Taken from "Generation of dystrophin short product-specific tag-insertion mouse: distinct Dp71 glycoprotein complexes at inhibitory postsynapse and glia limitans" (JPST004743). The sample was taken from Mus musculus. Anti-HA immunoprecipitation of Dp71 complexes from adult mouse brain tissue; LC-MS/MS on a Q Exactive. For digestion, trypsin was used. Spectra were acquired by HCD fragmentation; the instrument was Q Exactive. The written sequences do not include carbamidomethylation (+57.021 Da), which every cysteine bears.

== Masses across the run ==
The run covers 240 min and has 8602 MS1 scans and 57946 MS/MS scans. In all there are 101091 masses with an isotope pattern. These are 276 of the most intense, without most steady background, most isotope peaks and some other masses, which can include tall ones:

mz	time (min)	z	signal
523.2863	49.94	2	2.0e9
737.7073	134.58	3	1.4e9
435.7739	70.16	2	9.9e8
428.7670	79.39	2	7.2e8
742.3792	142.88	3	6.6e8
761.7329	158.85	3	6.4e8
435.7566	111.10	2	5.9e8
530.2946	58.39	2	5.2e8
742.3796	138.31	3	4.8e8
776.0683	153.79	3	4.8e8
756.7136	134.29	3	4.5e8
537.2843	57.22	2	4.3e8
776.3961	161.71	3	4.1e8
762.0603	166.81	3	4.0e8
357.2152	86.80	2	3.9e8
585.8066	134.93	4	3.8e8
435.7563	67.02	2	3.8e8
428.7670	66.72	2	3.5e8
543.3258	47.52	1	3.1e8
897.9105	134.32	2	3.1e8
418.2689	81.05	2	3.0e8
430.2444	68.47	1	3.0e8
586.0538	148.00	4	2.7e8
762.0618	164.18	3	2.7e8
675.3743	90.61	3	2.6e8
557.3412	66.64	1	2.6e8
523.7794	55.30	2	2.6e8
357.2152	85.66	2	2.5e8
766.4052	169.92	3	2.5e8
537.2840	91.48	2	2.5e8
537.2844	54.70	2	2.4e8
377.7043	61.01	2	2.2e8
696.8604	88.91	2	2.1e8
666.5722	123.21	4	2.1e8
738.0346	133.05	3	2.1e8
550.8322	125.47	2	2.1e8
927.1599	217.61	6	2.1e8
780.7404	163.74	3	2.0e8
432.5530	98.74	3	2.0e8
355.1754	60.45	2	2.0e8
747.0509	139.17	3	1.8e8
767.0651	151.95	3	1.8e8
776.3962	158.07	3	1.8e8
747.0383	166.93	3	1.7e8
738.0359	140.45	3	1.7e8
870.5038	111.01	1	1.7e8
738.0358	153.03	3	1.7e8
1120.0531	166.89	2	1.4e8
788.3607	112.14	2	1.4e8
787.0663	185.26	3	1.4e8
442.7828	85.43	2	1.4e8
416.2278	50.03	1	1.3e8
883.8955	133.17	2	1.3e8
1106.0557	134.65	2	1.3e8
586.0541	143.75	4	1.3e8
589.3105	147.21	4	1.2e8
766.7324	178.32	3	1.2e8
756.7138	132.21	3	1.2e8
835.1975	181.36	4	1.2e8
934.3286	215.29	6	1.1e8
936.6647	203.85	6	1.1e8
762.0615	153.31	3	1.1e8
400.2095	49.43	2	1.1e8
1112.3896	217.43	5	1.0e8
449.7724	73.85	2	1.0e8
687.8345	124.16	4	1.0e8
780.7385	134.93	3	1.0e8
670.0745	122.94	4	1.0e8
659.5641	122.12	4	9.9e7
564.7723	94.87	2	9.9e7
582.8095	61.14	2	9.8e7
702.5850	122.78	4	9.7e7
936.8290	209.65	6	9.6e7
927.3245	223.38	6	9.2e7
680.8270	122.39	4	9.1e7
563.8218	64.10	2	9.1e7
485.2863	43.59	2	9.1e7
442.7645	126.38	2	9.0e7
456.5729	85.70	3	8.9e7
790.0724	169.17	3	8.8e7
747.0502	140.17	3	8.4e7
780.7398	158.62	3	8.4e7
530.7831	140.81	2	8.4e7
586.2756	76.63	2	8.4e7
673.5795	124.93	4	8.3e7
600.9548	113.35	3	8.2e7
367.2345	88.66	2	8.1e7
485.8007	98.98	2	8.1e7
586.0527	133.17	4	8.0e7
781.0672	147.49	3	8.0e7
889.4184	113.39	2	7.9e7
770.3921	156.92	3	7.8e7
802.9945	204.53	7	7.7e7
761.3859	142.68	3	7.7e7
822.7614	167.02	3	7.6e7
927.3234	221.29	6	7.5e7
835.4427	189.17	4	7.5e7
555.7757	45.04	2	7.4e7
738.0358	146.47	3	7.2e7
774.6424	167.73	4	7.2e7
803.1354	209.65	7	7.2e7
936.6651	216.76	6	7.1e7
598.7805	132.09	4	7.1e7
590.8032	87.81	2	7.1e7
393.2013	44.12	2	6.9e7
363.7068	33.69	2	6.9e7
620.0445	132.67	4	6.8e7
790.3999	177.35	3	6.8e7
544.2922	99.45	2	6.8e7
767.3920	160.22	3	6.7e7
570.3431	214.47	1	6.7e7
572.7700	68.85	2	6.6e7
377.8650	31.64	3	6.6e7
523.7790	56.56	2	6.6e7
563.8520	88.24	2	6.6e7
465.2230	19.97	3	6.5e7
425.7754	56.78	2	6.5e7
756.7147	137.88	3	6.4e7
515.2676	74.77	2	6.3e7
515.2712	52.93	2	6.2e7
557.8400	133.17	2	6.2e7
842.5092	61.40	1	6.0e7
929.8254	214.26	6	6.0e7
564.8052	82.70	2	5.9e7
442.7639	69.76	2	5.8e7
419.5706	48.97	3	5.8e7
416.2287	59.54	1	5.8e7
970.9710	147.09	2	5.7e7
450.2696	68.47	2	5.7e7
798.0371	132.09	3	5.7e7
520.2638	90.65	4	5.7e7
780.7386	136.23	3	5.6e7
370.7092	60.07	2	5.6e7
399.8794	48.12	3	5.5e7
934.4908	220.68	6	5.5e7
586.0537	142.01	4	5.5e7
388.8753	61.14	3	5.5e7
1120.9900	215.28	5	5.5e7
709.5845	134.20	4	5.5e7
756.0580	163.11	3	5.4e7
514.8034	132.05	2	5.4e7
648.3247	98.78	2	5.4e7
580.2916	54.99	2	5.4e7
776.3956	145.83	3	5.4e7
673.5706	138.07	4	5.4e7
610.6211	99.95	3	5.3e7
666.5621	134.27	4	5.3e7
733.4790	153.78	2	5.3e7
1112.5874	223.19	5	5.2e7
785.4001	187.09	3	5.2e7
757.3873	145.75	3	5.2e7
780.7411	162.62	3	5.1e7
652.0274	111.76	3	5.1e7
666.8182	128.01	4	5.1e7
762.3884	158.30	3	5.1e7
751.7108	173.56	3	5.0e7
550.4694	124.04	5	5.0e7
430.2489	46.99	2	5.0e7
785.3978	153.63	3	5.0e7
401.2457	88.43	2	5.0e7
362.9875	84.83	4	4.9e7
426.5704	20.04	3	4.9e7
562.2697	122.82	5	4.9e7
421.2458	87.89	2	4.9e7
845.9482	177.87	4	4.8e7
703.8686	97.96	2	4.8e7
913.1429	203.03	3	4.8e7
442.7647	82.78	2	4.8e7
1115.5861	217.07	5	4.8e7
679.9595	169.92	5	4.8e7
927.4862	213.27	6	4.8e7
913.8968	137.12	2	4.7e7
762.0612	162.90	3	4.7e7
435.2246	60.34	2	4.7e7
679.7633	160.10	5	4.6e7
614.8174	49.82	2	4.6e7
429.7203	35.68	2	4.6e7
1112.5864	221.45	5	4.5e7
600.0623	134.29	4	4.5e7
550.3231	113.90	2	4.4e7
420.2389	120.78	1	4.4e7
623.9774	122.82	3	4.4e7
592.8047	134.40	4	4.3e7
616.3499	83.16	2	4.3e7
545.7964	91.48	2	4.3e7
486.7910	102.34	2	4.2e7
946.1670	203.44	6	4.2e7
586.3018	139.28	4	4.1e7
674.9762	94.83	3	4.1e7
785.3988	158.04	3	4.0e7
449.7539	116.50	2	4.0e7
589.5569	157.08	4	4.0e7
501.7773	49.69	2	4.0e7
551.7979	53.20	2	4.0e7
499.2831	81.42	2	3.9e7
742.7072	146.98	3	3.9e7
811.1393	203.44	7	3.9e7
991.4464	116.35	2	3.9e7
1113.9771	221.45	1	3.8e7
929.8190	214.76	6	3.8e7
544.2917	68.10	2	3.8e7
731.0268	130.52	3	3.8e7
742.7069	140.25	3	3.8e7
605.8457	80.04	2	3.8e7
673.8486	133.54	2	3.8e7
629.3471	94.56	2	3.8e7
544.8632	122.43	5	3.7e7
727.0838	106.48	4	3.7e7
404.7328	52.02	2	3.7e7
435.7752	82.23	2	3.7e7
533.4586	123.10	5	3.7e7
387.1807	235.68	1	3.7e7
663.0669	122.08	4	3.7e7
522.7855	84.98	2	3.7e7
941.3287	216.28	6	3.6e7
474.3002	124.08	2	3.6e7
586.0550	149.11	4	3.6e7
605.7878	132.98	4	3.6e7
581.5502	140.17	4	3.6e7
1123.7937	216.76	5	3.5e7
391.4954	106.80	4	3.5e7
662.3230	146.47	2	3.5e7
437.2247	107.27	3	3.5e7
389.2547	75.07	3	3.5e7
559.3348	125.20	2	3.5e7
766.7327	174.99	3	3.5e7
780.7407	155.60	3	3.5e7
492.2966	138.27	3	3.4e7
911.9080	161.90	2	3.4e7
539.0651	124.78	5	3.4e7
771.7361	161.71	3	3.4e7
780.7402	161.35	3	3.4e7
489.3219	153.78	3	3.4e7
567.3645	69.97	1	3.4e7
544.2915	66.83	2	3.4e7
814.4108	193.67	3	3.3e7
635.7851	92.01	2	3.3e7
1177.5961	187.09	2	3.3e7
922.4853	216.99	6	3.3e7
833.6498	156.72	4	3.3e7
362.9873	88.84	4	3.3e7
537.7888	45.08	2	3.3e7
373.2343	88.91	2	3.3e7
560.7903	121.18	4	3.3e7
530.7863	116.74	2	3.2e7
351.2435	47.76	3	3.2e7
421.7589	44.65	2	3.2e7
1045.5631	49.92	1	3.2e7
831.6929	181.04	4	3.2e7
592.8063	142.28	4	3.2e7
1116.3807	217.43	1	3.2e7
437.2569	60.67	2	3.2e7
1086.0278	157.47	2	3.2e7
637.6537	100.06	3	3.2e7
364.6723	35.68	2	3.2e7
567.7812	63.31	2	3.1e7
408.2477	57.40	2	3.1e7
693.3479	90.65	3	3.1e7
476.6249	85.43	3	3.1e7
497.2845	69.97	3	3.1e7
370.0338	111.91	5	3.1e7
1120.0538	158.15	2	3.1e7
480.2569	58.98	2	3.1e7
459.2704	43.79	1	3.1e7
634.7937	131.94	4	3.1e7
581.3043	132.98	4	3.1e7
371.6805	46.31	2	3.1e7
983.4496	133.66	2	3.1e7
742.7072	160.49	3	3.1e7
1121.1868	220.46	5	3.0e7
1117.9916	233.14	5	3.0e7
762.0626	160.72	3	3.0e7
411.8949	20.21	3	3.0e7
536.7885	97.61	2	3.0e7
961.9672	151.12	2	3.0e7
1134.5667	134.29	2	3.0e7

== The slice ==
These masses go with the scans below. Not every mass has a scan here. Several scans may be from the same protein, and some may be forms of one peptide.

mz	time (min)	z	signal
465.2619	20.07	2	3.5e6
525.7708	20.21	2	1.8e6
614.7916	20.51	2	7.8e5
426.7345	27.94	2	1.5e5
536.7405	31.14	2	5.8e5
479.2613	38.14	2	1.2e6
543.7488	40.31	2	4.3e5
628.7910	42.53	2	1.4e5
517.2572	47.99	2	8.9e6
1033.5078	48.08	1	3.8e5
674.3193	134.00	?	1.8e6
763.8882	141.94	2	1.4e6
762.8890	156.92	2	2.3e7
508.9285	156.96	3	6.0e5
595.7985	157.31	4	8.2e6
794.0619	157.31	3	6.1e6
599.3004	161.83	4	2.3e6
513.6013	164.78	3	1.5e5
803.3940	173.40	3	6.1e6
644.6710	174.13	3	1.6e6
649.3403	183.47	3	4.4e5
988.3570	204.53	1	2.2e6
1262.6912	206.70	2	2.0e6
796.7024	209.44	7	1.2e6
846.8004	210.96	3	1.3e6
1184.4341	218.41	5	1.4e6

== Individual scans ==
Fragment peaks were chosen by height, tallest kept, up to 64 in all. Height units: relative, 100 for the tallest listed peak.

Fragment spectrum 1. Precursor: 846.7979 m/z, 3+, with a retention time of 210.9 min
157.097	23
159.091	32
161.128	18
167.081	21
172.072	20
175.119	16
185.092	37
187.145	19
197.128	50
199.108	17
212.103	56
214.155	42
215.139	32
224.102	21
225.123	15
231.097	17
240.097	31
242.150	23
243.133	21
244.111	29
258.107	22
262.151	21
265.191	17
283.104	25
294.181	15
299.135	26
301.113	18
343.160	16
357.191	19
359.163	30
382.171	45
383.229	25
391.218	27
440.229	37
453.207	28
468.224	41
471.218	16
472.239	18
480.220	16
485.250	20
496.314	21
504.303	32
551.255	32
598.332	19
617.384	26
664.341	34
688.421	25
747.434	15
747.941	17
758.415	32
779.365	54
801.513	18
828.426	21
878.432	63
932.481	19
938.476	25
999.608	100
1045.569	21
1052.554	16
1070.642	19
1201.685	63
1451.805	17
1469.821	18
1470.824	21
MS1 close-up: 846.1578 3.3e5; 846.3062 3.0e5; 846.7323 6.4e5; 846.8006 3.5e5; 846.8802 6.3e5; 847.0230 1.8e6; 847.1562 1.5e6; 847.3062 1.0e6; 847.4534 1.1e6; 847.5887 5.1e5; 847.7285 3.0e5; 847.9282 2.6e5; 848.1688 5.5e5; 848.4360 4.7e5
Peptide candidates:
1. QIGWLTEQLPSGGTAPTLALLTE[Methyl]K 0.55
2. QIGWLTEQLPSGGTAPTLALLTEK[Methyl] 0.30
Fragment assignments (top candidate): 999.61 [y9]; 214.16 [a2]; 468.22 [b4-NH3]; 159.09 [imm W]; 504.30 [y4]; 391.22 [y3]; 617.38 [y5]; 299.14 [int PSGG]; 688.42 [y6]; 383.23 [int APTL]; 938.48 [b8-H2O]; 242.15 [b2]; 828.43 [b7]; 496.31 [int PTLAL]; 1470.82 [y15 13C]; 485.25 [b4]; 357.19 [int IGW]; 598.33 [b5]; 1070.64 [y10]; 801.51 [y7]; 472.24 [int LTEQ]; 1469.82 [y15]; 1451.81 [y15-H2O]; 471.22 [int PSGGTA]; 225.12 [b2-NH3]

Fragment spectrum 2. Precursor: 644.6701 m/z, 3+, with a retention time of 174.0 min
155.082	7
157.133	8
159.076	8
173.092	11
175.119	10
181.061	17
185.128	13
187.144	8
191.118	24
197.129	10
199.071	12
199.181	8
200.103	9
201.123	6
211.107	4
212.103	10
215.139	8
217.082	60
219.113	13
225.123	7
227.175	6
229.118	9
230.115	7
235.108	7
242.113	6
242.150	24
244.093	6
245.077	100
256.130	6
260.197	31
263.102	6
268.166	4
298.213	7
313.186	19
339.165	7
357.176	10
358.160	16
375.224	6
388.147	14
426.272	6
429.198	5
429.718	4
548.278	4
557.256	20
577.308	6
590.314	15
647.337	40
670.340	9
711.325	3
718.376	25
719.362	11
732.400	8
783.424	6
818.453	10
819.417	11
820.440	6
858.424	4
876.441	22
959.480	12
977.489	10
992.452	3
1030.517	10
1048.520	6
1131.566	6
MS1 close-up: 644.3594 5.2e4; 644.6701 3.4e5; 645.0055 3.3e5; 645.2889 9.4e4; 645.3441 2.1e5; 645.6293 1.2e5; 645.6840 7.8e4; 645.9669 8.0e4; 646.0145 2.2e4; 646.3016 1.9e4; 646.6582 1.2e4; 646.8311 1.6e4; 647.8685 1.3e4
Peptide candidates:
1. DELQALLTATGTAGSQDIK 0.99
Fragment assignments: 245.08 [b2]; 217.08 [a2]; 647.34 [y6]; 260.20 [y2]; 718.38 [y7]; 242.15 [int LQ]; 876.44 [y9]; 557.26 [b5]; 313.19 [int LQA]; 358.16 [b3]; 590.31 [y5]; 388.15 [int GSQD]; 185.13 [int AL]; 959.48 [y10-H2O]; 819.42 [y8]; 173.09 [int TA]; 212.10 [int ATG-H2O]; 977.49 [y10]; 197.13 [int LT-H2O]; 357.18 [int QDI]; 1030.52 [y11-H2O]; 670.34 [b6]; 200.10 [int QA]; 229.12 [int DI]; 187.14 [int LT-CO]; 157.13 [int AL-CO]; 215.14 [int LT]; 199.18 [int LL-CO]; 159.08 [int TG]; 155.08 [int TA-H2O]; 230.12 [int ATG]; 298.21 [int ALL]; 244.09 [int QD]; 1131.57 [y12-H2O]; 375.22 [y3]; 426.27 [int LQAL]; 783.42 [b7]; 227.18 [int LL]; 1048.52 [y11]; 201.12 [int DI-CO]; 858.42 [y9-H2O]; 429.72 [y9-H2O++]

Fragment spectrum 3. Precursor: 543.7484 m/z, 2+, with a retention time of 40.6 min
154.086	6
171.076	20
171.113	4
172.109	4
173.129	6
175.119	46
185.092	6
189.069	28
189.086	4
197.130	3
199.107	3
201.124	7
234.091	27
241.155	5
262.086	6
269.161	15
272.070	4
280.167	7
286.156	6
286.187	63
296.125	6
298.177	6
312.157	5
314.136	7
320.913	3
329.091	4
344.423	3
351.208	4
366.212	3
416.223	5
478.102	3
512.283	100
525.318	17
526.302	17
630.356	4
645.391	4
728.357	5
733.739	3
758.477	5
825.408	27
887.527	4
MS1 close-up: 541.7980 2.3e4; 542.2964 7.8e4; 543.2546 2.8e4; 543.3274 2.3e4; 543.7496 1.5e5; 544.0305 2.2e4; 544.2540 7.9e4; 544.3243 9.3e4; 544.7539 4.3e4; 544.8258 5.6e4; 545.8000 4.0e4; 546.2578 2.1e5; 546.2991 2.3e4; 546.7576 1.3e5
Peptide candidates:
1. CTPTDPEPR[Methyl] 0.90
Fragment assignments: 512.28 [y4]; 286.19 [y2]; 825.41 [y7]; 234.09 [a2]; 269.16 [y2-NH3]; 314.14 [int PTD]; 296.13 [int PTD-H2O]; 262.09 [b2]; 728.36 [y6]; 172.11 [y1-NH3]; 171.11 [int TP-CO]; 199.11 [int TP]

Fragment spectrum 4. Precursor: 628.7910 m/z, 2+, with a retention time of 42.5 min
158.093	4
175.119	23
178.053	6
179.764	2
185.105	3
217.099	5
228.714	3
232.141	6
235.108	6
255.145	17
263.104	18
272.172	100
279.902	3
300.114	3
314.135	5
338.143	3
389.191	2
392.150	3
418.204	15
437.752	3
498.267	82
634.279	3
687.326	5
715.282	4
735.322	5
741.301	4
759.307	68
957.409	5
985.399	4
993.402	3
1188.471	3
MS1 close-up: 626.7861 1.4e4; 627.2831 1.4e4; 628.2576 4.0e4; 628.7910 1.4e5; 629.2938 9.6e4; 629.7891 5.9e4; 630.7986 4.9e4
Peptide candidates:
1. [Formyl]-RCTPTDPEPR 0.30
Fragment assignments: 272.17 [y2]; 498.27 [y4]; 759.31 [b6]; 175.12 [y1]; 255.15 [y2-NH3]; 314.14 [b5-NH3++]; 957.41 [a8]; 985.40 [b8]; 158.09 [y1-NH3]; 741.30 [b6-H2O]; 185.11 [b1]

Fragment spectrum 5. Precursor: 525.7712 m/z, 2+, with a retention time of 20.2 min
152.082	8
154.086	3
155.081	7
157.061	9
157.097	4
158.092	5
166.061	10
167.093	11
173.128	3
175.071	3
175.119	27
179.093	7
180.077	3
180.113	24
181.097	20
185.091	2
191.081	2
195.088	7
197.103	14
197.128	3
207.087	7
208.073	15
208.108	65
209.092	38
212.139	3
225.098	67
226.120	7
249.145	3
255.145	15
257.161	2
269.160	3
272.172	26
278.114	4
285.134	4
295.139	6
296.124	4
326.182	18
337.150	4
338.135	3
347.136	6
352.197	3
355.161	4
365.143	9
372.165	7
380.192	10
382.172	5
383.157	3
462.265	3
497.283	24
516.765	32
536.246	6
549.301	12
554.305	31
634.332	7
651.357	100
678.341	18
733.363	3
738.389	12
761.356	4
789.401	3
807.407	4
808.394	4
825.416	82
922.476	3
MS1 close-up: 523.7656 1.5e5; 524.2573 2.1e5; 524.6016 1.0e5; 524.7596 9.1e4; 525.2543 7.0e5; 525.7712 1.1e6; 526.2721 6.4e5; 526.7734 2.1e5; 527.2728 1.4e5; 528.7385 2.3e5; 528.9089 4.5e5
Peptide candidates:
1. QPSSPGPQPR 0.99
Fragment assignments: 651.36 [y6]; 825.42 [y8]; 208.11 [b2-H2O]; 209.09 [b2-NH3]; 516.77 [parent-H2O++]; 554.31 [y5]; 175.12 [y1]; 272.17 [y2]; 497.28 [y4]; 326.18 [y6++]; 255.15 [y2-NH3]; 738.39 [y7]; 380.19 [int PGPQ]; 157.06 [int SS-H2O]; 155.08 [int PG]; 634.33 [y6-NH3]; 226.12 [b2]; 295.14 [b3-H2O]; 536.25 [b6-H2O]; 382.17 [b4-H2O]; 158.09 [y1-NH3]; 807.41 [y8-H2O]; 296.12 [b3-NH3]; 761.36 [b8-H2O]; 157.10 [int PS-CO]; 808.39 [y8-NH3]; 922.48 [y9]; 383.16 [b4-NH3]; 175.07 [int SS]; 185.09 [int PS]

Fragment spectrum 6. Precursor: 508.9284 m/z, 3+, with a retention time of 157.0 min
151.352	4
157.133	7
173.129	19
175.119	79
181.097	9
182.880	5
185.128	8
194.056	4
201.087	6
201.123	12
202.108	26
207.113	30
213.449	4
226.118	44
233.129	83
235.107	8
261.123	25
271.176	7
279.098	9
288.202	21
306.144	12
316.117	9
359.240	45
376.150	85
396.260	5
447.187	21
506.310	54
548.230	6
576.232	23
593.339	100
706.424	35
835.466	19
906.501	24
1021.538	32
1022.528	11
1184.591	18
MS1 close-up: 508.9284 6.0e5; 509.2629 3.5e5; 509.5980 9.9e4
Peptide candidates:
1. GSVPYDAELSFALR 0.99
Fragment assignments: 593.34 [y5]; 376.15 [int PYD]; 233.13 [int PY-CO]; 175.12 [y1]; 506.31 [y4]; 359.24 [y3]; 226.12 [b3-H2O]; 706.42 [y6]; 1021.54 [y9]; 207.11 [int SF-CO]; 261.12 [int PY]; 906.50 [y8]; 576.23 [int PYDAE]; 447.19 [int PYDA]; 288.20 [y2]; 173.13 [int LS-CO]; 835.47 [y7]; 1184.59 [y10]; 201.12 [int LS]; 306.14 [int SFA]; 279.10 [int YD]; 235.11 [int SF]; 185.13 [int AL]; 271.18 [y2-NH3]; 157.13 [int AL-CO]; 201.09 [int AE]

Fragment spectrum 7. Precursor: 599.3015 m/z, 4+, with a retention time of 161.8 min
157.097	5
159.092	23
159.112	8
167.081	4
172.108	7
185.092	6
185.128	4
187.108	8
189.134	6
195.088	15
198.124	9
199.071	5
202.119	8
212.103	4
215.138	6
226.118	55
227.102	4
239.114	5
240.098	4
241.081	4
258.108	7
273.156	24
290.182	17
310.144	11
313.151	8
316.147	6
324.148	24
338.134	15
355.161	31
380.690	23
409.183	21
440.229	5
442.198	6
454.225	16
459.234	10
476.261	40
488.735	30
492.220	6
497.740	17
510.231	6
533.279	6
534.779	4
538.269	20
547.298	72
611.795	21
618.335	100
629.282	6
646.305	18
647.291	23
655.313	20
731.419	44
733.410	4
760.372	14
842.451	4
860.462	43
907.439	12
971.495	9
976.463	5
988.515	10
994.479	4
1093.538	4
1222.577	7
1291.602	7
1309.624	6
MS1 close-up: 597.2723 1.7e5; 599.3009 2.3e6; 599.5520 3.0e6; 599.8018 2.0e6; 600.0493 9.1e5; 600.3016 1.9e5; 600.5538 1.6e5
Peptide candidates:
1. HGVDTHLFSVESPQELAAWTR[Methyl] 0.90
Fragment assignments: 618.34 [y5]; 547.30 [y4]; 226.12 [int PQ]; 731.42 [y6]; 860.46 [y7]; 476.26 [y3]; 355.16 [int PQE]; 488.74 [b9-H2O++]; 324.15 [b6++]; 273.16 [y2-NH3]; 159.09 [imm W]; 380.69 [b7++]; 647.29 [b6]; 611.80 [b11++]; 409.18 [b4]; 655.31 [b12++]; 538.27 [b10-H2O++]; 646.31 [b12-H2O++]; 290.18 [y2]; 497.74 [b9++]; 454.23 [b8++]; 195.09 [b2]; 760.37 [b7]; 907.44 [b8]; 459.23 [y3-NH3]; 988.52 [y8]; 971.50 [y8-NH3]; 198.12 [int PQ-CO]; 187.11 [int SV]; 313.15 [int SPQ]; 159.11 [int SV-CO]; 172.11 [y1-NH3]; 1291.60 [b12-H2O]; 1222.58 [b11]; 258.11 [int QE]; 1309.62 [b12]; 189.13 [y1]; 510.23 [b5]; 316.15 [int VDT]; 185.09 [int SP]; 492.22 [b5-H2O]; 629.28 [b6-H2O]; 157.10 [int GV]; 239.11 [int TH]; 976.46 [b9-H2O]; 185.13 [int LA]; 534.78 [y9-NH3++]; 842.45 [y7-H2O]; 994.48 [b9]; 1093.54 [b10]; 240.10 [int QE-H2O]; 167.08 [int SP-H2O]

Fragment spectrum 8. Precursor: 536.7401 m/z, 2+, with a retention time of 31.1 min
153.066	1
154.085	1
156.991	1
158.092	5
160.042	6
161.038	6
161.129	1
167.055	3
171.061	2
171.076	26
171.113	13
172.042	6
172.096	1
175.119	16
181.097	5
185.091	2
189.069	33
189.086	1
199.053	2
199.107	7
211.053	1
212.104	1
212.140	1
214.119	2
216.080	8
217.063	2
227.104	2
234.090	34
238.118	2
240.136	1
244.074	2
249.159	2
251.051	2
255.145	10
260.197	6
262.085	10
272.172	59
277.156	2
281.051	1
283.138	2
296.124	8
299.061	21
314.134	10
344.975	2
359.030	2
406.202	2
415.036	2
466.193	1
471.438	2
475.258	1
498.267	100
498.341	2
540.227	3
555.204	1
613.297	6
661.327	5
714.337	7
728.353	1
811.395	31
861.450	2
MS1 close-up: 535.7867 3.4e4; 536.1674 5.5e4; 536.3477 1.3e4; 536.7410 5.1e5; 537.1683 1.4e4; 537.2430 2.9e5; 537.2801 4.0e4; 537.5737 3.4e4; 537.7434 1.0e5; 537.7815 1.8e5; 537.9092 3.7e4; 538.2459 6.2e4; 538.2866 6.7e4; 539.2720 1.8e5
Compared with scan 3, the neutral mass is about 14.02 Da lighter. Recurring here: that scan's b2. Moved by the same mass: scan 3's y2 to 272.17, y4 to 498.27, y6 to 714.34, y7 to 811.40.
Peptide candidates:
1. CTPTDPEPR 0.99
Fragment assignments: 498.27 [y4]; 272.17 [y2]; 234.09 [a2]; 811.40 [y7]; 175.12 [y1]; 171.11 [int TP-CO]; 314.13 [int PTD]; 255.15 [y2-NH3]; 262.09 [b2]; 296.12 [int PTD-H2O]; 199.11 [int TP]; 714.34 [y6]; 613.30 [y5]; 181.10 [int TP-H2O]; 158.09 [y1-NH3]; 540.23 [int PTDPE]; 244.07 [b2-H2O]; 406.20 [y7++]; 227.10 [int PE]

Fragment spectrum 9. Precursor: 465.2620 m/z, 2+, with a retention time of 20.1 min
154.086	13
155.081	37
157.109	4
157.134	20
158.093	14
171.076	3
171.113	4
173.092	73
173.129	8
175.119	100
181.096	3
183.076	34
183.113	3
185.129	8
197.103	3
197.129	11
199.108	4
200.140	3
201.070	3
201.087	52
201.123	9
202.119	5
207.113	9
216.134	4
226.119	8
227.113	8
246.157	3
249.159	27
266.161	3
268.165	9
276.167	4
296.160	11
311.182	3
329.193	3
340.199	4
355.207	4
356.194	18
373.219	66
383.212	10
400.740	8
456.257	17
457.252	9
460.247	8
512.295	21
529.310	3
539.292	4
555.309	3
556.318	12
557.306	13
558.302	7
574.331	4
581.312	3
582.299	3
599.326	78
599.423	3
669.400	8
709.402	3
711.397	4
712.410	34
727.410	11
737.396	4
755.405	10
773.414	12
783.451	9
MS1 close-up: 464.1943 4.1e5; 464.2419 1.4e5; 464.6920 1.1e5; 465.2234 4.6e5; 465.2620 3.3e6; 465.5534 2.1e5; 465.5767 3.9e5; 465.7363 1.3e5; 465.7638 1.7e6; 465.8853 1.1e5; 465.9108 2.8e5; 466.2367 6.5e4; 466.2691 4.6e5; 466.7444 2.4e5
Peptide candidates:
1. EALSRPTR 0.99
Fragment assignments: 175.12 [y1]; 599.33 [y5-NH3]; 173.09 [a2]; 373.22 [y3]; 201.09 [b2]; 712.41 [y6-NH3]; 183.08 [b2-H2O]; 512.30 [y4-NH3]; 157.13 [int AL-CO]; 356.19 [y3-NH3]; 456.26 [parent-H2O++]; 158.09 [y1-NH3]; 557.31 [b5]; 296.16 [b3-H2O]; 727.41 [a7]; 755.41 [b7]; 783.45 [y7-NH3]; 201.12 [int LS]; 185.13 [int AL]; 173.13 [int LS-CO]; 400.74 [y7++]; 171.11 [int PT-CO]; 737.40 [b7-H2O]; 157.11 [y1-H2O]; 539.29 [b5-H2O]; 355.21 [y3-H2O]; 199.11 [int PT]; 276.17 [y2]; 183.11 [int LS-H2O]; 529.31 [a5]; 181.10 [int PT-H2O]

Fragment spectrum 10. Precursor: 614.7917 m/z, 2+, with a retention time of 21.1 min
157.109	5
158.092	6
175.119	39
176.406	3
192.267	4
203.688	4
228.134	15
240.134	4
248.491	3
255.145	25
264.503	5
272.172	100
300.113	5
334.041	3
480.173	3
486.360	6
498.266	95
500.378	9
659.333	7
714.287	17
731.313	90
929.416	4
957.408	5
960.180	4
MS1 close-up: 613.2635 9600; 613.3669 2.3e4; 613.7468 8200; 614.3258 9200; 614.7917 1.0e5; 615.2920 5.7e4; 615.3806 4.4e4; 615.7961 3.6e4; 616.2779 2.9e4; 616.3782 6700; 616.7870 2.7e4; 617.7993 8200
Compared with scan 8, this peptide measures about 156.10 Da heavier. The peaks in common include scan 8's y1, y2 and y4.
Peptide candidates:
1. RCTPTDPEPR 0.90
Fragment assignments: 272.17 [y2]; 498.27 [y4]; 731.31 [b6]; 175.12 [y1]; 255.15 [y2-NH3]; 714.29 [b6-NH3]; 158.09 [y1-NH3]; 157.11 [y1-H2O]; 957.41 [b8]; 300.11 [b2-NH3]; 929.42 [a8]

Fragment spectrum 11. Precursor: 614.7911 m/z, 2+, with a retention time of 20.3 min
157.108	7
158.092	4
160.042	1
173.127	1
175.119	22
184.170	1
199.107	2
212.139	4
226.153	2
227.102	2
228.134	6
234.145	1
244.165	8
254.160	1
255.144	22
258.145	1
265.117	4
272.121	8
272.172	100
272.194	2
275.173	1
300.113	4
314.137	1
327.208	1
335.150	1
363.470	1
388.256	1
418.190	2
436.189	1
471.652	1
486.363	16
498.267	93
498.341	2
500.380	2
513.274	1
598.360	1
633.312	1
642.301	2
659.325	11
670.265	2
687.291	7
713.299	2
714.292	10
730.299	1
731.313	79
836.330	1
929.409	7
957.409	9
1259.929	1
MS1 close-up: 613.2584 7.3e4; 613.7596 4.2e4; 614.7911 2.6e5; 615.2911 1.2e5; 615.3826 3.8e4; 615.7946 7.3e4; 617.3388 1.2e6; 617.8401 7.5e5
The same precursor as scan 10. Recurring here: that scan's b6, b8, y1, y2 and y4.
Peptide candidates:
1. RCTPTDPEPR 0.90
Fragment assignments: 272.17 [y2]; 498.27 [y4]; 731.31 [b6]; 175.12 [y1]; 255.14 [y2-NH3]; 714.29 [b6-NH3]; 957.41 [b8]; 929.41 [a8]; 157.11 [y1-H2O]; 158.09 [y1-NH3]; 300.11 [b2-NH3]; 713.30 [b6-H2O]; 227.10 [int PE]; 199.11 [int TP]; 418.19 [b3]; 314.14 [int PTD]; 254.16 [y2-H2O]

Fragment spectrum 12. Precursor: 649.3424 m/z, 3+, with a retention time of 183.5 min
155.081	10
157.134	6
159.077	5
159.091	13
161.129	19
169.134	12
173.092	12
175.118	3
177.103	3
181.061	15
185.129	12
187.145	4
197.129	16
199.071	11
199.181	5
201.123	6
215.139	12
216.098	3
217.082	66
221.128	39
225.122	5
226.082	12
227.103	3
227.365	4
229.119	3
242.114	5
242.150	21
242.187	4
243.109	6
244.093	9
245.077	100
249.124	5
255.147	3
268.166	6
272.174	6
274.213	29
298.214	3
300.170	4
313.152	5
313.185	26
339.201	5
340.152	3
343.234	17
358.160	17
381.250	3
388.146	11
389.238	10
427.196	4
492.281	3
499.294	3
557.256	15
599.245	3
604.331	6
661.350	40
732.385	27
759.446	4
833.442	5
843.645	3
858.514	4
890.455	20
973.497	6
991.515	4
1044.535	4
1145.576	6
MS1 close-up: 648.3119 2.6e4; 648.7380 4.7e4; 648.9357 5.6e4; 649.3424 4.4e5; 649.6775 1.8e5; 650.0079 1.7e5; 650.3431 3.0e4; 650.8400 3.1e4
Peptide candidates: unknown

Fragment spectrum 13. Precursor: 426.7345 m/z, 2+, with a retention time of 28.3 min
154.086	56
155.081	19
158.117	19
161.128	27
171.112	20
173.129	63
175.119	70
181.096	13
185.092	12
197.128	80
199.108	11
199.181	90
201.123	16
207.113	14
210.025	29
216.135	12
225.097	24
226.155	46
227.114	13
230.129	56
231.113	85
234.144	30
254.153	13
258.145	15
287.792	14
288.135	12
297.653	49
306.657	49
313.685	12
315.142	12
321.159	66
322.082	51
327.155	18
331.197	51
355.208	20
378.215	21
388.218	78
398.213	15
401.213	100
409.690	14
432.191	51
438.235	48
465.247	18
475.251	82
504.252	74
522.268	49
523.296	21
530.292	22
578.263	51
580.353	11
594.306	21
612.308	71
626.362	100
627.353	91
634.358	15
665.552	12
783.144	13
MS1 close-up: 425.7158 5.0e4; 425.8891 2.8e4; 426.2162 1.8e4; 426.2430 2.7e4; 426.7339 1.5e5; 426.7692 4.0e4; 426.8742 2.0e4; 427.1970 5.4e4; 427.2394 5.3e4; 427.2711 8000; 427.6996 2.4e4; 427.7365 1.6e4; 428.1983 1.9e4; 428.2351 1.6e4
Peptide candidates:
1. [Formyl]-LVHSGPSK 0.90
Fragment assignments: 475.25 [y5]; 388.22 [y4]; 504.25 [b5-H2O]; 612.31 [y6]; 331.20 [y3]; 297.65 [y6-H2O++]; 306.66 [y6++]; 522.27 [b5]; 234.14 [y2]; 378.22 [b3]; 594.31 [y6-H2O]; 465.25 [b4]; 216.14 [y2-H2O]

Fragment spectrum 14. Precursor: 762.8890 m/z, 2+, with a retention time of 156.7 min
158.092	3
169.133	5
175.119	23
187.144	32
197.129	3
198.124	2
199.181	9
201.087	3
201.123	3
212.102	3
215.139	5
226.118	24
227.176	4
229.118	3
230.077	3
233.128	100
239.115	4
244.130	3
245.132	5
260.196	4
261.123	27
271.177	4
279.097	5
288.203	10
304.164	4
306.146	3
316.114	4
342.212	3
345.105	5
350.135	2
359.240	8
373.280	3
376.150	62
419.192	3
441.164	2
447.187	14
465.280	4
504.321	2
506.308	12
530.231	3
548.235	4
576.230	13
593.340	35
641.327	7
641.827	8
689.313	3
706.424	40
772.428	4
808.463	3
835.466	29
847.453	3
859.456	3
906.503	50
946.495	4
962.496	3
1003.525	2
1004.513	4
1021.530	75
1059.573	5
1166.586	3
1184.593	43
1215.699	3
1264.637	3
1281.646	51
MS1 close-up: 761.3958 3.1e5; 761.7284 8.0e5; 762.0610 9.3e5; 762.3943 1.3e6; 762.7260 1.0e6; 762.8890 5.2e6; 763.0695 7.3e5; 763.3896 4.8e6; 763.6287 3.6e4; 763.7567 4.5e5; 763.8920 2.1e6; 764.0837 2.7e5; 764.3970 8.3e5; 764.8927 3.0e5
Same neutral mass as scan 6, at another charge and at about the same time. Recurring here: that scan's y3, y4, y5, y6, y7, y8, y9 and y10.
Peptide candidates:
1. GSVPYDAELSFALR 0.99
Fragment assignments: 233.13 [int PY-CO]; 1021.53 [y9]; 376.15 [int PYD]; 1281.65 [y11]; 906.50 [y8]; 1184.59 [y10]; 706.42 [y6]; 593.34 [y5]; 835.47 [y7]; 261.12 [int PY]; 226.12 [b3-H2O]; 175.12 [y1]; 447.19 [int PYDA]; 576.23 [int PYDAE]; 506.31 [y4]; 288.20 [y2]; 359.24 [y3]; 641.83 [y11++ 13C]; 641.33 [y11++]; 169.13 [int VP-CO]; 279.10 [int YD]; 271.18 [y2-NH3]; 316.11 [int DAE]; 1004.51 [y9-NH3]; 689.31 [int PYDAEL]; 158.09 [y1-NH3]; 201.12 [int LS]; 197.13 [int VP]; 342.21 [y3-NH3]; 1166.59 [y10-H2O]; 201.09 [int AE]; 244.13 [b3]; 306.15 [int SFA]; 1003.53 [y9-H2O]; 350.14 [int YDA]

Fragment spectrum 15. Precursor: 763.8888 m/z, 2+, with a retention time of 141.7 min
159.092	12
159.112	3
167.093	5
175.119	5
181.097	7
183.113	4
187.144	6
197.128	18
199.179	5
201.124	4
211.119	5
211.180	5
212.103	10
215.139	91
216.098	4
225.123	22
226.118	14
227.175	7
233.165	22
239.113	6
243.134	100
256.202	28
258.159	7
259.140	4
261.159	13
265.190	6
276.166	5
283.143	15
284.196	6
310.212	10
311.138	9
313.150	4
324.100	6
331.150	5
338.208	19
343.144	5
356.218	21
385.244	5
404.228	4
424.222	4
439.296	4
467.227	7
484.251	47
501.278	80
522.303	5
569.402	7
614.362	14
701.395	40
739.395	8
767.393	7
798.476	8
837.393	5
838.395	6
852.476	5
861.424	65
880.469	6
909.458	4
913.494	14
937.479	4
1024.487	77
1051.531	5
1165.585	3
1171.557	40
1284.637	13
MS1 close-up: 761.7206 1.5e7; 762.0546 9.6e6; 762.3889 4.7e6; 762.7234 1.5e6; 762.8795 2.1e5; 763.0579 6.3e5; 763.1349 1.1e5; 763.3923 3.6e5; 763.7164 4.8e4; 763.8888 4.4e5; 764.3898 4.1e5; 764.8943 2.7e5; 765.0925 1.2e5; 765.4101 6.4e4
Peptide candidates:
1. ELLFYCSLPQSR[Methyl] 0.60
Fragment assignments: 243.13 [b2]; 215.14 [a2]; 501.28 [y4]; 1024.49 [y8]; 861.42 [y7]; 484.25 [y4-NH3]; 701.40 [y6]; 1171.56 [y9]; 225.12 [b2-H2O]; 233.17 [int LF-CO]; 356.22 [b3]; 338.21 [b3-H2O]; 283.14 [int FY-CO]; 226.12 [int PQ]; 614.36 [y5]; 261.16 [int LF]; 1284.64 [y10]; 311.14 [int FY]; 227.18 [int LL]; 258.16 [y2-H2O]; 324.10 [int YC]; 276.17 [y2]; 199.18 [int LL-CO]; 216.10 [int QS]; 404.23 [y3]; 183.11 [int SL-H2O]; 424.22 [int LFY]; 259.14 [y2-NH3]; 313.15 [int PQS]; 201.12 [int SL]

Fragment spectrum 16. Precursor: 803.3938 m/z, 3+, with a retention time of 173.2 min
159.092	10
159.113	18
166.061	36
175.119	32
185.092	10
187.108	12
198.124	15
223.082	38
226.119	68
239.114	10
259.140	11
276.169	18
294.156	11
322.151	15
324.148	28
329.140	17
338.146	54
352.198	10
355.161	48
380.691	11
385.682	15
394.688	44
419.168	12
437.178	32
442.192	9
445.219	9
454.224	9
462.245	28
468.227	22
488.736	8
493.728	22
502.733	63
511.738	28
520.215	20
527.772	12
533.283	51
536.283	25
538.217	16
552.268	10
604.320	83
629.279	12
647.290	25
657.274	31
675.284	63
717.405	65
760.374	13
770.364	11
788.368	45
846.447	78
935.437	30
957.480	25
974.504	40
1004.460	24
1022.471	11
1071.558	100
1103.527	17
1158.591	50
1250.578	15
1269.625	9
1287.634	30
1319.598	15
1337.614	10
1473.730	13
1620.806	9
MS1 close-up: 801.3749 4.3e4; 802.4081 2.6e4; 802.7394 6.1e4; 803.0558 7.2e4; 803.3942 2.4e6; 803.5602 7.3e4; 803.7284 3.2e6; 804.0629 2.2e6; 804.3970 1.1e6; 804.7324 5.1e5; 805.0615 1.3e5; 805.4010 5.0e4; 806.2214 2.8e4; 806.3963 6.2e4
Peptide candidates:
1. [Formyl]-HGVDTHLFSVESPQELAAWTR 0.90
Fragment assignments: 1071.56 [y9]; 604.32 [y5]; 846.45 [y7]; 226.12 [int PQ]; 717.41 [y6]; 502.73 [b9-H2O++]; 675.28 [b6]; 338.15 [b6++]; 533.28 [y4]; 1158.59 [y10]; 355.16 [int PQE]; 788.37 [b7]; 394.69 [b7++]; 974.50 [y8]; 223.08 [b2]; 166.06 [b1]; 175.12 [y1]; 437.18 [b4]; 657.27 [b6-H2O]; 935.44 [b8]; 1287.63 [y11]; 462.25 [y3]; 511.74 [b9++]; 536.28 [y9++]; 957.48 [y8-NH3]; 647.29 [a6]; 1004.46 [b9-H2O]; 468.23 [b8++]; 520.22 [b5-H2O]; 159.11 [int SV-CO]; 276.17 [y2]; 329.14 [b6-H2O++]; 1103.53 [b10-H2O]; 198.12 [int PQ-CO]; 385.68 [b7-H2O++]; 1319.60 [b12-H2O]; 1250.58 [b11]; 322.15 [b3]; 1473.73 [y13]; 760.37 [a7]; 419.17 [b4-H2O]; 527.77 [y9-NH3++]; 187.11 [int SV]; 770.36 [b7-H2O]; 1022.47 [b9]; 259.14 [y2-NH3]; 294.16 [a3]; 159.09 [imm W]; 185.09 [int SP]; 352.20 [int THL]; 1337.61 [b12]; 239.11 [int TH]; 552.27 [b10-H2O++]; 442.19 [int ESPQ]; 1269.63 [y11-H2O]; 445.22 [y3-NH3]; 1620.81 [y14]

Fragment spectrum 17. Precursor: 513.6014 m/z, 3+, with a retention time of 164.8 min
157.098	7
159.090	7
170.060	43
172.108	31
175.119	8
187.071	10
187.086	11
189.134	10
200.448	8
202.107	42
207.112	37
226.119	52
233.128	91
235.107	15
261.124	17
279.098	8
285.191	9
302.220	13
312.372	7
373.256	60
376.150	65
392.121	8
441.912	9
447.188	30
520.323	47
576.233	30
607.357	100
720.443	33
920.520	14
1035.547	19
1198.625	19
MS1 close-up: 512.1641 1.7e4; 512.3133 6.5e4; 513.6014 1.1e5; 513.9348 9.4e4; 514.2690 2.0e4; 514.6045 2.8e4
Compared with scan 14, the neutral mass is about 14.02 Da heavier. Shifted by that mass: scan 14's y1 to 189.13, y2 to 302.22, y3 to 373.26, y4 to 520.32, y5 to 607.36.
Peptide candidates:
1. GSVPYDAELSFALR[Methyl] 0.90
Fragment assignments: 607.36 [y5]; 233.13 [int PY-CO]; 376.15 [int PYD]; 373.26 [y3]; 226.12 [b3-H2O]; 520.32 [y4]; 207.11 [int SF-CO]; 720.44 [y6]; 172.11 [y1-NH3]; 447.19 [int PYDA]; 576.23 [int PYDAE]; 1035.55 [y9]; 261.12 [int PY]; 235.11 [int SF]; 920.52 [y8]; 302.22 [y2]; 187.07 [int DA]; 189.13 [y1]; 285.19 [y2-NH3]; 279.10 [int YD]

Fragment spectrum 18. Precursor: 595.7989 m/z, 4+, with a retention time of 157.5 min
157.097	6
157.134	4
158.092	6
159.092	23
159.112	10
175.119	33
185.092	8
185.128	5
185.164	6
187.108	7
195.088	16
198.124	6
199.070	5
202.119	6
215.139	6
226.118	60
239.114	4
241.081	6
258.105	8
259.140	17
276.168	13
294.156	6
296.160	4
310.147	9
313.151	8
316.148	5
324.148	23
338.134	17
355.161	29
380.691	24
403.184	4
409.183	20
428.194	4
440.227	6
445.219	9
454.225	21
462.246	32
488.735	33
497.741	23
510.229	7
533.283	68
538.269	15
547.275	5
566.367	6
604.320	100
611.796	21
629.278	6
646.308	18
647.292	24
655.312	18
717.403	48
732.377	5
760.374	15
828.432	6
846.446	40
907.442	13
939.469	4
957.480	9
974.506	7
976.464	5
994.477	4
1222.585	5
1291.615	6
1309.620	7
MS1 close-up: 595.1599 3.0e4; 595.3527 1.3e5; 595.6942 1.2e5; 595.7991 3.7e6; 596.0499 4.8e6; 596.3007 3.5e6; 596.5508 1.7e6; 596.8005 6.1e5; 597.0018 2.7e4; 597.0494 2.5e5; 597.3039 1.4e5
Against scan 7, this peptide measures about 14.01 Da lighter. Shared peaks include scan 7's b8, b8++, b9, b9++, b11, b11++, b12 and b12++. Moved by the same mass: that scan's y1 to 175.12, y2 to 276.17, y3 to 462.25, y4 to 533.28, y5 to 604.32.
Peptide candidates:
1. HGVDTHLFSVESPQELAAWTR 0.99
Fragment assignments: 604.32 [y5]; 533.28 [y4]; 226.12 [int PQ]; 717.40 [y6]; 846.45 [y7]; 175.12 [y1]; 488.74 [b9-H2O++]; 462.25 [y3]; 355.16 [int PQE]; 380.69 [b7++]; 647.29 [b6]; 497.74 [b9++]; 159.09 [imm W]; 324.15 [b6++]; 454.23 [b8++]; 611.80 [b11++]; 409.18 [b4]; 655.31 [b12++]; 646.31 [b12-H2O++]; 259.14 [y2-NH3]; 195.09 [b2]; 760.37 [b7]; 538.27 [b10-H2O++]; 276.17 [y2]; 907.44 [b8]; 159.11 [int SV-CO]; 957.48 [y8-NH3]; 445.22 [y3-NH3]; 185.09 [int SP]; 313.15 [int SPQ]; 510.23 [b5]; 187.11 [int SV]; 974.51 [y8]; 1309.62 [b12]; 198.12 [int PQ-CO]; 629.28 [b6-H2O]; 828.43 [y7-H2O]; 157.10 [int GV]; 294.16 [b3]; 1291.62 [b12-H2O]; 158.09 [y1-NH3]; 1222.59 [b11]; 316.15 [int VDT]; 732.38 [a7]; 547.28 [b10++]; 185.13 [int LA]; 976.46 [b9-H2O]; 994.48 [b9]; 239.11 [int TH]; 157.13 [int LA-CO]; 403.18 [int SVES]

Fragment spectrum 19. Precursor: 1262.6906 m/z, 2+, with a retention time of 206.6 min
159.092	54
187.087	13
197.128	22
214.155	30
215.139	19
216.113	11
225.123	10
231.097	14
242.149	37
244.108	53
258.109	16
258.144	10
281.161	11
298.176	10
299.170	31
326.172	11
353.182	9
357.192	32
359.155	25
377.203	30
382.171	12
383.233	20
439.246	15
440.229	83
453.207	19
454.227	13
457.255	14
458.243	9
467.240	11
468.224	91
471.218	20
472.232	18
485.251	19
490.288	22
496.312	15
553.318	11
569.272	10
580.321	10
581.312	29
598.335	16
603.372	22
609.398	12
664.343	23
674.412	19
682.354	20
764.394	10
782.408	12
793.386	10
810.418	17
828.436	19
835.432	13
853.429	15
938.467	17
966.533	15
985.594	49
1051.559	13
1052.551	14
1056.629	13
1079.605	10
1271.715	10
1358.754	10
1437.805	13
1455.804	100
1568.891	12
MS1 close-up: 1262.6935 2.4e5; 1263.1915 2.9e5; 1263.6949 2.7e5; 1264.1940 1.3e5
Peptide candidates:
1. QIGWLTEQLPSGGTAPTLALLTEK 0.99
Fragment assignments: 1455.80 [y15]; 468.22 [b4-NH3]; 159.09 [imm W]; 244.11 [int GW]; 985.59 [y9]; 242.15 [b2]; 357.19 [int IGW]; 299.17 [b3]; 214.16 [a2]; 377.20 [y3]; 581.31 [b5-NH3]; 359.16 [int TEQ]; 603.37 [y5]; 197.13 [int LT-H2O]; 490.29 [y4]; 682.35 [b6-NH3]; 471.22 [int PSGGTA]; 674.41 [y6]; 485.25 [b4]; 215.14 [int LT]; 938.47 [b8-H2O]; 810.42 [b7-H2O]; 258.11 [int EQ]; 598.34 [b5]; 496.31 [int PTLAL]; 457.26 [a4]; 231.10 [int TE]; 1052.55 [b9-NH3]; 1051.56 [b9-H2O]; 1437.81 [y15-H2O]; 1056.63 [y10]; 609.40 [int PTLALL]; 1568.89 [y16]; 467.24 [b4-H2O]; 216.11 [int GW-CO]; 281.16 [b3-H2O]; 298.18 [int LPS]; 225.12 [b2-NH3]; 580.32 [b5-H2O]; 1271.72 [y13]; 258.14 [y2-H2O]; 1358.75 [y14]; 458.24 [int GWLT]

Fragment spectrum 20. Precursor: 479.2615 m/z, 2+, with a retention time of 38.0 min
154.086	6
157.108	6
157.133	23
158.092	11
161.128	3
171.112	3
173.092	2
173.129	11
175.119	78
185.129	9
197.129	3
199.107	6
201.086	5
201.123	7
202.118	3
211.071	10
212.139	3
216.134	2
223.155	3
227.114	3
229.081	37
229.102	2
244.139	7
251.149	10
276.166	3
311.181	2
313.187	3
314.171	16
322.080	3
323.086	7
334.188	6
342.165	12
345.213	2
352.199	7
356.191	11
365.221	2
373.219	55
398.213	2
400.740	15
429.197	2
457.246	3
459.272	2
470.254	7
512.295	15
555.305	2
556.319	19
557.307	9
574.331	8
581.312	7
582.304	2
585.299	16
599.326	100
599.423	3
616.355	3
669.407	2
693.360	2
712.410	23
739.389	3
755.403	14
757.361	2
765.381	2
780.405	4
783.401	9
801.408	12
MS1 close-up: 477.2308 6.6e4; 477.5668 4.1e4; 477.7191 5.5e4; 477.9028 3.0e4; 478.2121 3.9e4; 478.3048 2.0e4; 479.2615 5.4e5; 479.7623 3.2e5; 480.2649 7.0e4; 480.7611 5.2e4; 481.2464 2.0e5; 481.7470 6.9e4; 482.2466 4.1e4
Compared with scan 9, the neutral mass is about 28.00 Da heavier. Shared peaks include scan 9's y1, y2, y3 and y7++. Moved by the same mass: that scan's b2 to 229.08, b5 to 585.30, b7 to 783.40.
Peptide candidates:
1. [Formyl]-EALSRPTR 0.85
Fragment assignments: 599.33 [y5-NH3]; 175.12 [y1]; 373.22 [y3]; 229.08 [b2]; 157.13 [int AL-CO]; 712.41 [y6-NH3]; 585.30 [b5]; 314.17 [a3]; 512.30 [y4-NH3]; 400.74 [y7++]; 755.40 [a7]; 342.17 [b3]; 173.13 [int LS-CO]; 356.19 [y3-NH3]; 158.09 [y1-NH3]; 211.07 [b2-H2O]; 185.13 [int AL]; 783.40 [b7]; 557.31 [a5]; 201.12 [int LS]; 244.14 [int SR]; 470.25 [parent-H2O++]; 199.11 [int PT]; 157.11 [y1-H2O]; 201.09 [a2]; 171.11 [int PT-CO]; 276.17 [y2]; 616.36 [y5]; 429.20 [b4]; 765.38 [b7-H2O]; 365.22 [y6++]

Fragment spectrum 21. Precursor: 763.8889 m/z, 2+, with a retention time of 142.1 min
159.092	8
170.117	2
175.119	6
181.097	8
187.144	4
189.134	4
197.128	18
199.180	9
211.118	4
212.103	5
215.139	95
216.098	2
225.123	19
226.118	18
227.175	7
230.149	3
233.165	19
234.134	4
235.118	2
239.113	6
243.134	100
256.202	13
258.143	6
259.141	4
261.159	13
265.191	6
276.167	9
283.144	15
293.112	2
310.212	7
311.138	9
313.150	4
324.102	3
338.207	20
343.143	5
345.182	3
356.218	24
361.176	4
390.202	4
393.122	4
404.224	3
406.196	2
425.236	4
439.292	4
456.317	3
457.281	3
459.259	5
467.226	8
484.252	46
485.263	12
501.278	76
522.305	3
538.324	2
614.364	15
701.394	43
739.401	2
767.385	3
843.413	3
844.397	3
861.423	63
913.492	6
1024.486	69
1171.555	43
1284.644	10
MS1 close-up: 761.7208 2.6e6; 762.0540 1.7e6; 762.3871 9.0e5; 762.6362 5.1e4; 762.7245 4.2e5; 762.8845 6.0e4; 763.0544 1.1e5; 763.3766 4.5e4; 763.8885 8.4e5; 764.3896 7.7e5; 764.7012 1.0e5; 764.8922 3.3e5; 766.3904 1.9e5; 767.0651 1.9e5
Peptide candidates:
1. ELLFYCSLPQSR[Methyl] 0.85
Fragment assignments: 243.13 [b2]; 215.14 [a2]; 501.28 [y4]; 1024.49 [y8]; 861.42 [y7]; 484.25 [y4-NH3]; 1171.56 [y9]; 701.39 [y6]; 356.22 [b3]; 338.21 [b3-H2O]; 233.17 [int LF-CO]; 225.12 [b2-H2O]; 226.12 [int PQ]; 283.14 [int FY-CO]; 614.36 [y5]; 261.16 [int LF]; 1284.64 [y10]; 311.14 [int FY]; 276.17 [y2]; 199.18 [int LL-CO]; 227.18 [int LL]; 313.15 [int PQS]; 259.14 [y2-NH3]; 189.13 [y1]; 844.40 [y7-NH3]; 324.10 [int YC]; 843.41 [y7-H2O]; 404.22 [y3]; 216.10 [int QS]

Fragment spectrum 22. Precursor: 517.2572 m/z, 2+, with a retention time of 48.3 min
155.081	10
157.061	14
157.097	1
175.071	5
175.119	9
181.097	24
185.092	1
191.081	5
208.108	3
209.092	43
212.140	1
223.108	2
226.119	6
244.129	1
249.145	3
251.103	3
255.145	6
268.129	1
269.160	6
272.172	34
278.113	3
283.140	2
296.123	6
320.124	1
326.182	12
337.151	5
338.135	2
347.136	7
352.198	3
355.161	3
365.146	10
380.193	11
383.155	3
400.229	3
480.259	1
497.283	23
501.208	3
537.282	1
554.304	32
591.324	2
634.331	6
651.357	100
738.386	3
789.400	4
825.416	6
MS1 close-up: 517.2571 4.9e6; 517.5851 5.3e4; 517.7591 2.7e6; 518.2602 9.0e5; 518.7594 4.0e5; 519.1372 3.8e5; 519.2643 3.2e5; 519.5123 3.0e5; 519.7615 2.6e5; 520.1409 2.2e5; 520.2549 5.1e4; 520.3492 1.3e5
Relative to scan 5, the neutral mass is about 17.03 Da lighter. The peaks in common include scan 5's y1, y2, y4, y5, y6, y6++, y7 and y8. Moved by the same mass: that scan's b2 to 209.09.
Peptide candidates:
1. [Gln->pyro-Glu]-QPSSPGPQPR 0.99
Fragment assignments: 651.36 [y6]; 209.09 [b2]; 272.17 [y2]; 554.30 [y5]; 181.10 [a2]; 497.28 [y4]; 157.06 [int SS-H2O]; 326.18 [y6++]; 380.19 [int PGPQ]; 365.15 [b4-H2O]; 155.08 [int PG]; 175.12 [y1]; 255.15 [y2-NH3]; 296.12 [b3]; 226.12 [int PQ]; 825.42 [y8]; 634.33 [y6-NH3]; 175.07 [int SS]; 191.08 [b2-H2O]; 355.16 [a4]; 383.16 [b4]; 278.11 [b3-H2O]; 400.23 [y3]; 738.39 [y7]; 283.14 [int GPQ]; 268.13 [a3]; 157.10 [int PS-CO]; 185.09 [int PS]; 480.26 [y4-NH3]; 537.28 [y5-NH3]

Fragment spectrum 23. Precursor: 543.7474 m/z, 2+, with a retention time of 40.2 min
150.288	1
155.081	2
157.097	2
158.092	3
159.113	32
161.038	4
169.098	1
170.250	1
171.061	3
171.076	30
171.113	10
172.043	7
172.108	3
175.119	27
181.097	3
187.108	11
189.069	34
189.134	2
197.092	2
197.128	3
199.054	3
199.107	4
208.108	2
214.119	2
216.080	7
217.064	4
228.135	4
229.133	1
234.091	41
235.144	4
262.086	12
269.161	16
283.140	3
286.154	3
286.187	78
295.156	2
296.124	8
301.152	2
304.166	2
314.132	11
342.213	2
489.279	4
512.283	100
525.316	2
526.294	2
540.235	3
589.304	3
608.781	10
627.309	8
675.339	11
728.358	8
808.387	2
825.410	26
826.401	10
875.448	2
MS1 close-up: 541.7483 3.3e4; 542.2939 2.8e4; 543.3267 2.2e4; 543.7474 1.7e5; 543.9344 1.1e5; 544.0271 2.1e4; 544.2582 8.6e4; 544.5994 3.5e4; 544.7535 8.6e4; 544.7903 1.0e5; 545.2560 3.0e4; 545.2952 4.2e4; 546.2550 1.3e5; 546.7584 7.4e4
The same precursor as scan 3 and at about the same time. Recurring here: scan 3's b2, y2, y4, y6 and y7.
Peptide candidates:
1. CTPTDPEPR[Methyl] 0.90
Fragment assignments: 512.28 [y4]; 286.19 [y2]; 234.09 [a2]; 825.41 [y7]; 269.16 [y2-NH3]; 262.09 [b2]; 314.13 [int PTD]; 171.11 [int TP-CO]; 627.31 [y5]; 728.36 [y6]; 296.12 [int PTD-H2O]; 199.11 [int TP]; 181.10 [int TP-H2O]; 172.11 [y1-NH3]; 808.39 [y7-NH3]; 189.13 [y1]

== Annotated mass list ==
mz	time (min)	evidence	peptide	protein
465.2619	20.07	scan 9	EALSRPTR	Snta1
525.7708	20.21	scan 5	QPSSPGPQPR	Snta1
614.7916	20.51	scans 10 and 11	RCTPTDPEPR	Snta1
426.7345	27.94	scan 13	[Formyl]-LVHSGPSK	Snta1
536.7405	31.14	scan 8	CTPTDPEPR	Snta1
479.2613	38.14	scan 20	[Formyl]-EALSRPTR	Snta1
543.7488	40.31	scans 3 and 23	CTPTDPEPR[Methyl]	Snta1
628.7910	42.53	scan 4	[Formyl]-RCTPTDPEPR (only a guess)	Snta1, if the peptide is right
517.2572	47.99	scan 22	[Gln->pyro-Glu]-QPSSPGPQPR	Snta1
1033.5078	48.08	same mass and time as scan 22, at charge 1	[Gln->pyro-Glu]-QPSSPGPQPR	Snta1
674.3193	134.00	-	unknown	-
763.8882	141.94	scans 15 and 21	ELLFYCSLPQSR[Methyl]	Snta1
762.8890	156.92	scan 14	GSVPYDAELSFALR	Snta1
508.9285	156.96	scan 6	GSVPYDAELSFALR	Snta1
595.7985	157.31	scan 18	HGVDTHLFSVESPQELAAWTR	Snta1
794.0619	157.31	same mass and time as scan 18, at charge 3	HGVDTHLFSVESPQELAAWTR	Snta1
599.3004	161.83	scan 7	HGVDTHLFSVESPQELAAWTR[Methyl]	Snta1
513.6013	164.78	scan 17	GSVPYDAELSFALR[Methyl]	Snta1
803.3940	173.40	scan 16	[Formyl]-HGVDTHLFSVESPQELAAWTR	Snta1
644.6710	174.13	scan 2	DELQALLTATGTAGSQDIK	Snta1
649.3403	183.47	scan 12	unknown	-
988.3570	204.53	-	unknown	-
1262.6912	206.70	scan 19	QIGWLTEQLPSGGTAPTLALLTEK	Snta1
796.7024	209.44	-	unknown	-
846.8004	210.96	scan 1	QIGWLTEQLPSGGTAPTLALLTE[Methyl]K (site uncertain)	Snta1
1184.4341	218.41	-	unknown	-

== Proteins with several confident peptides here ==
- Scans 1, 2, 3, 5, 6, 7, 8, 9, 10, 11, 13, 14, 16, 17, 18, 19, 20, 21, 22 and 23: 10 peptides of Alpha-1-syntrophin (Snta1, Q61234). These scans cover residues 192-201, 219-228, 271-333, 346-367 and 372-392 of its 503 residues. Scans 4 and 15 may belong here too.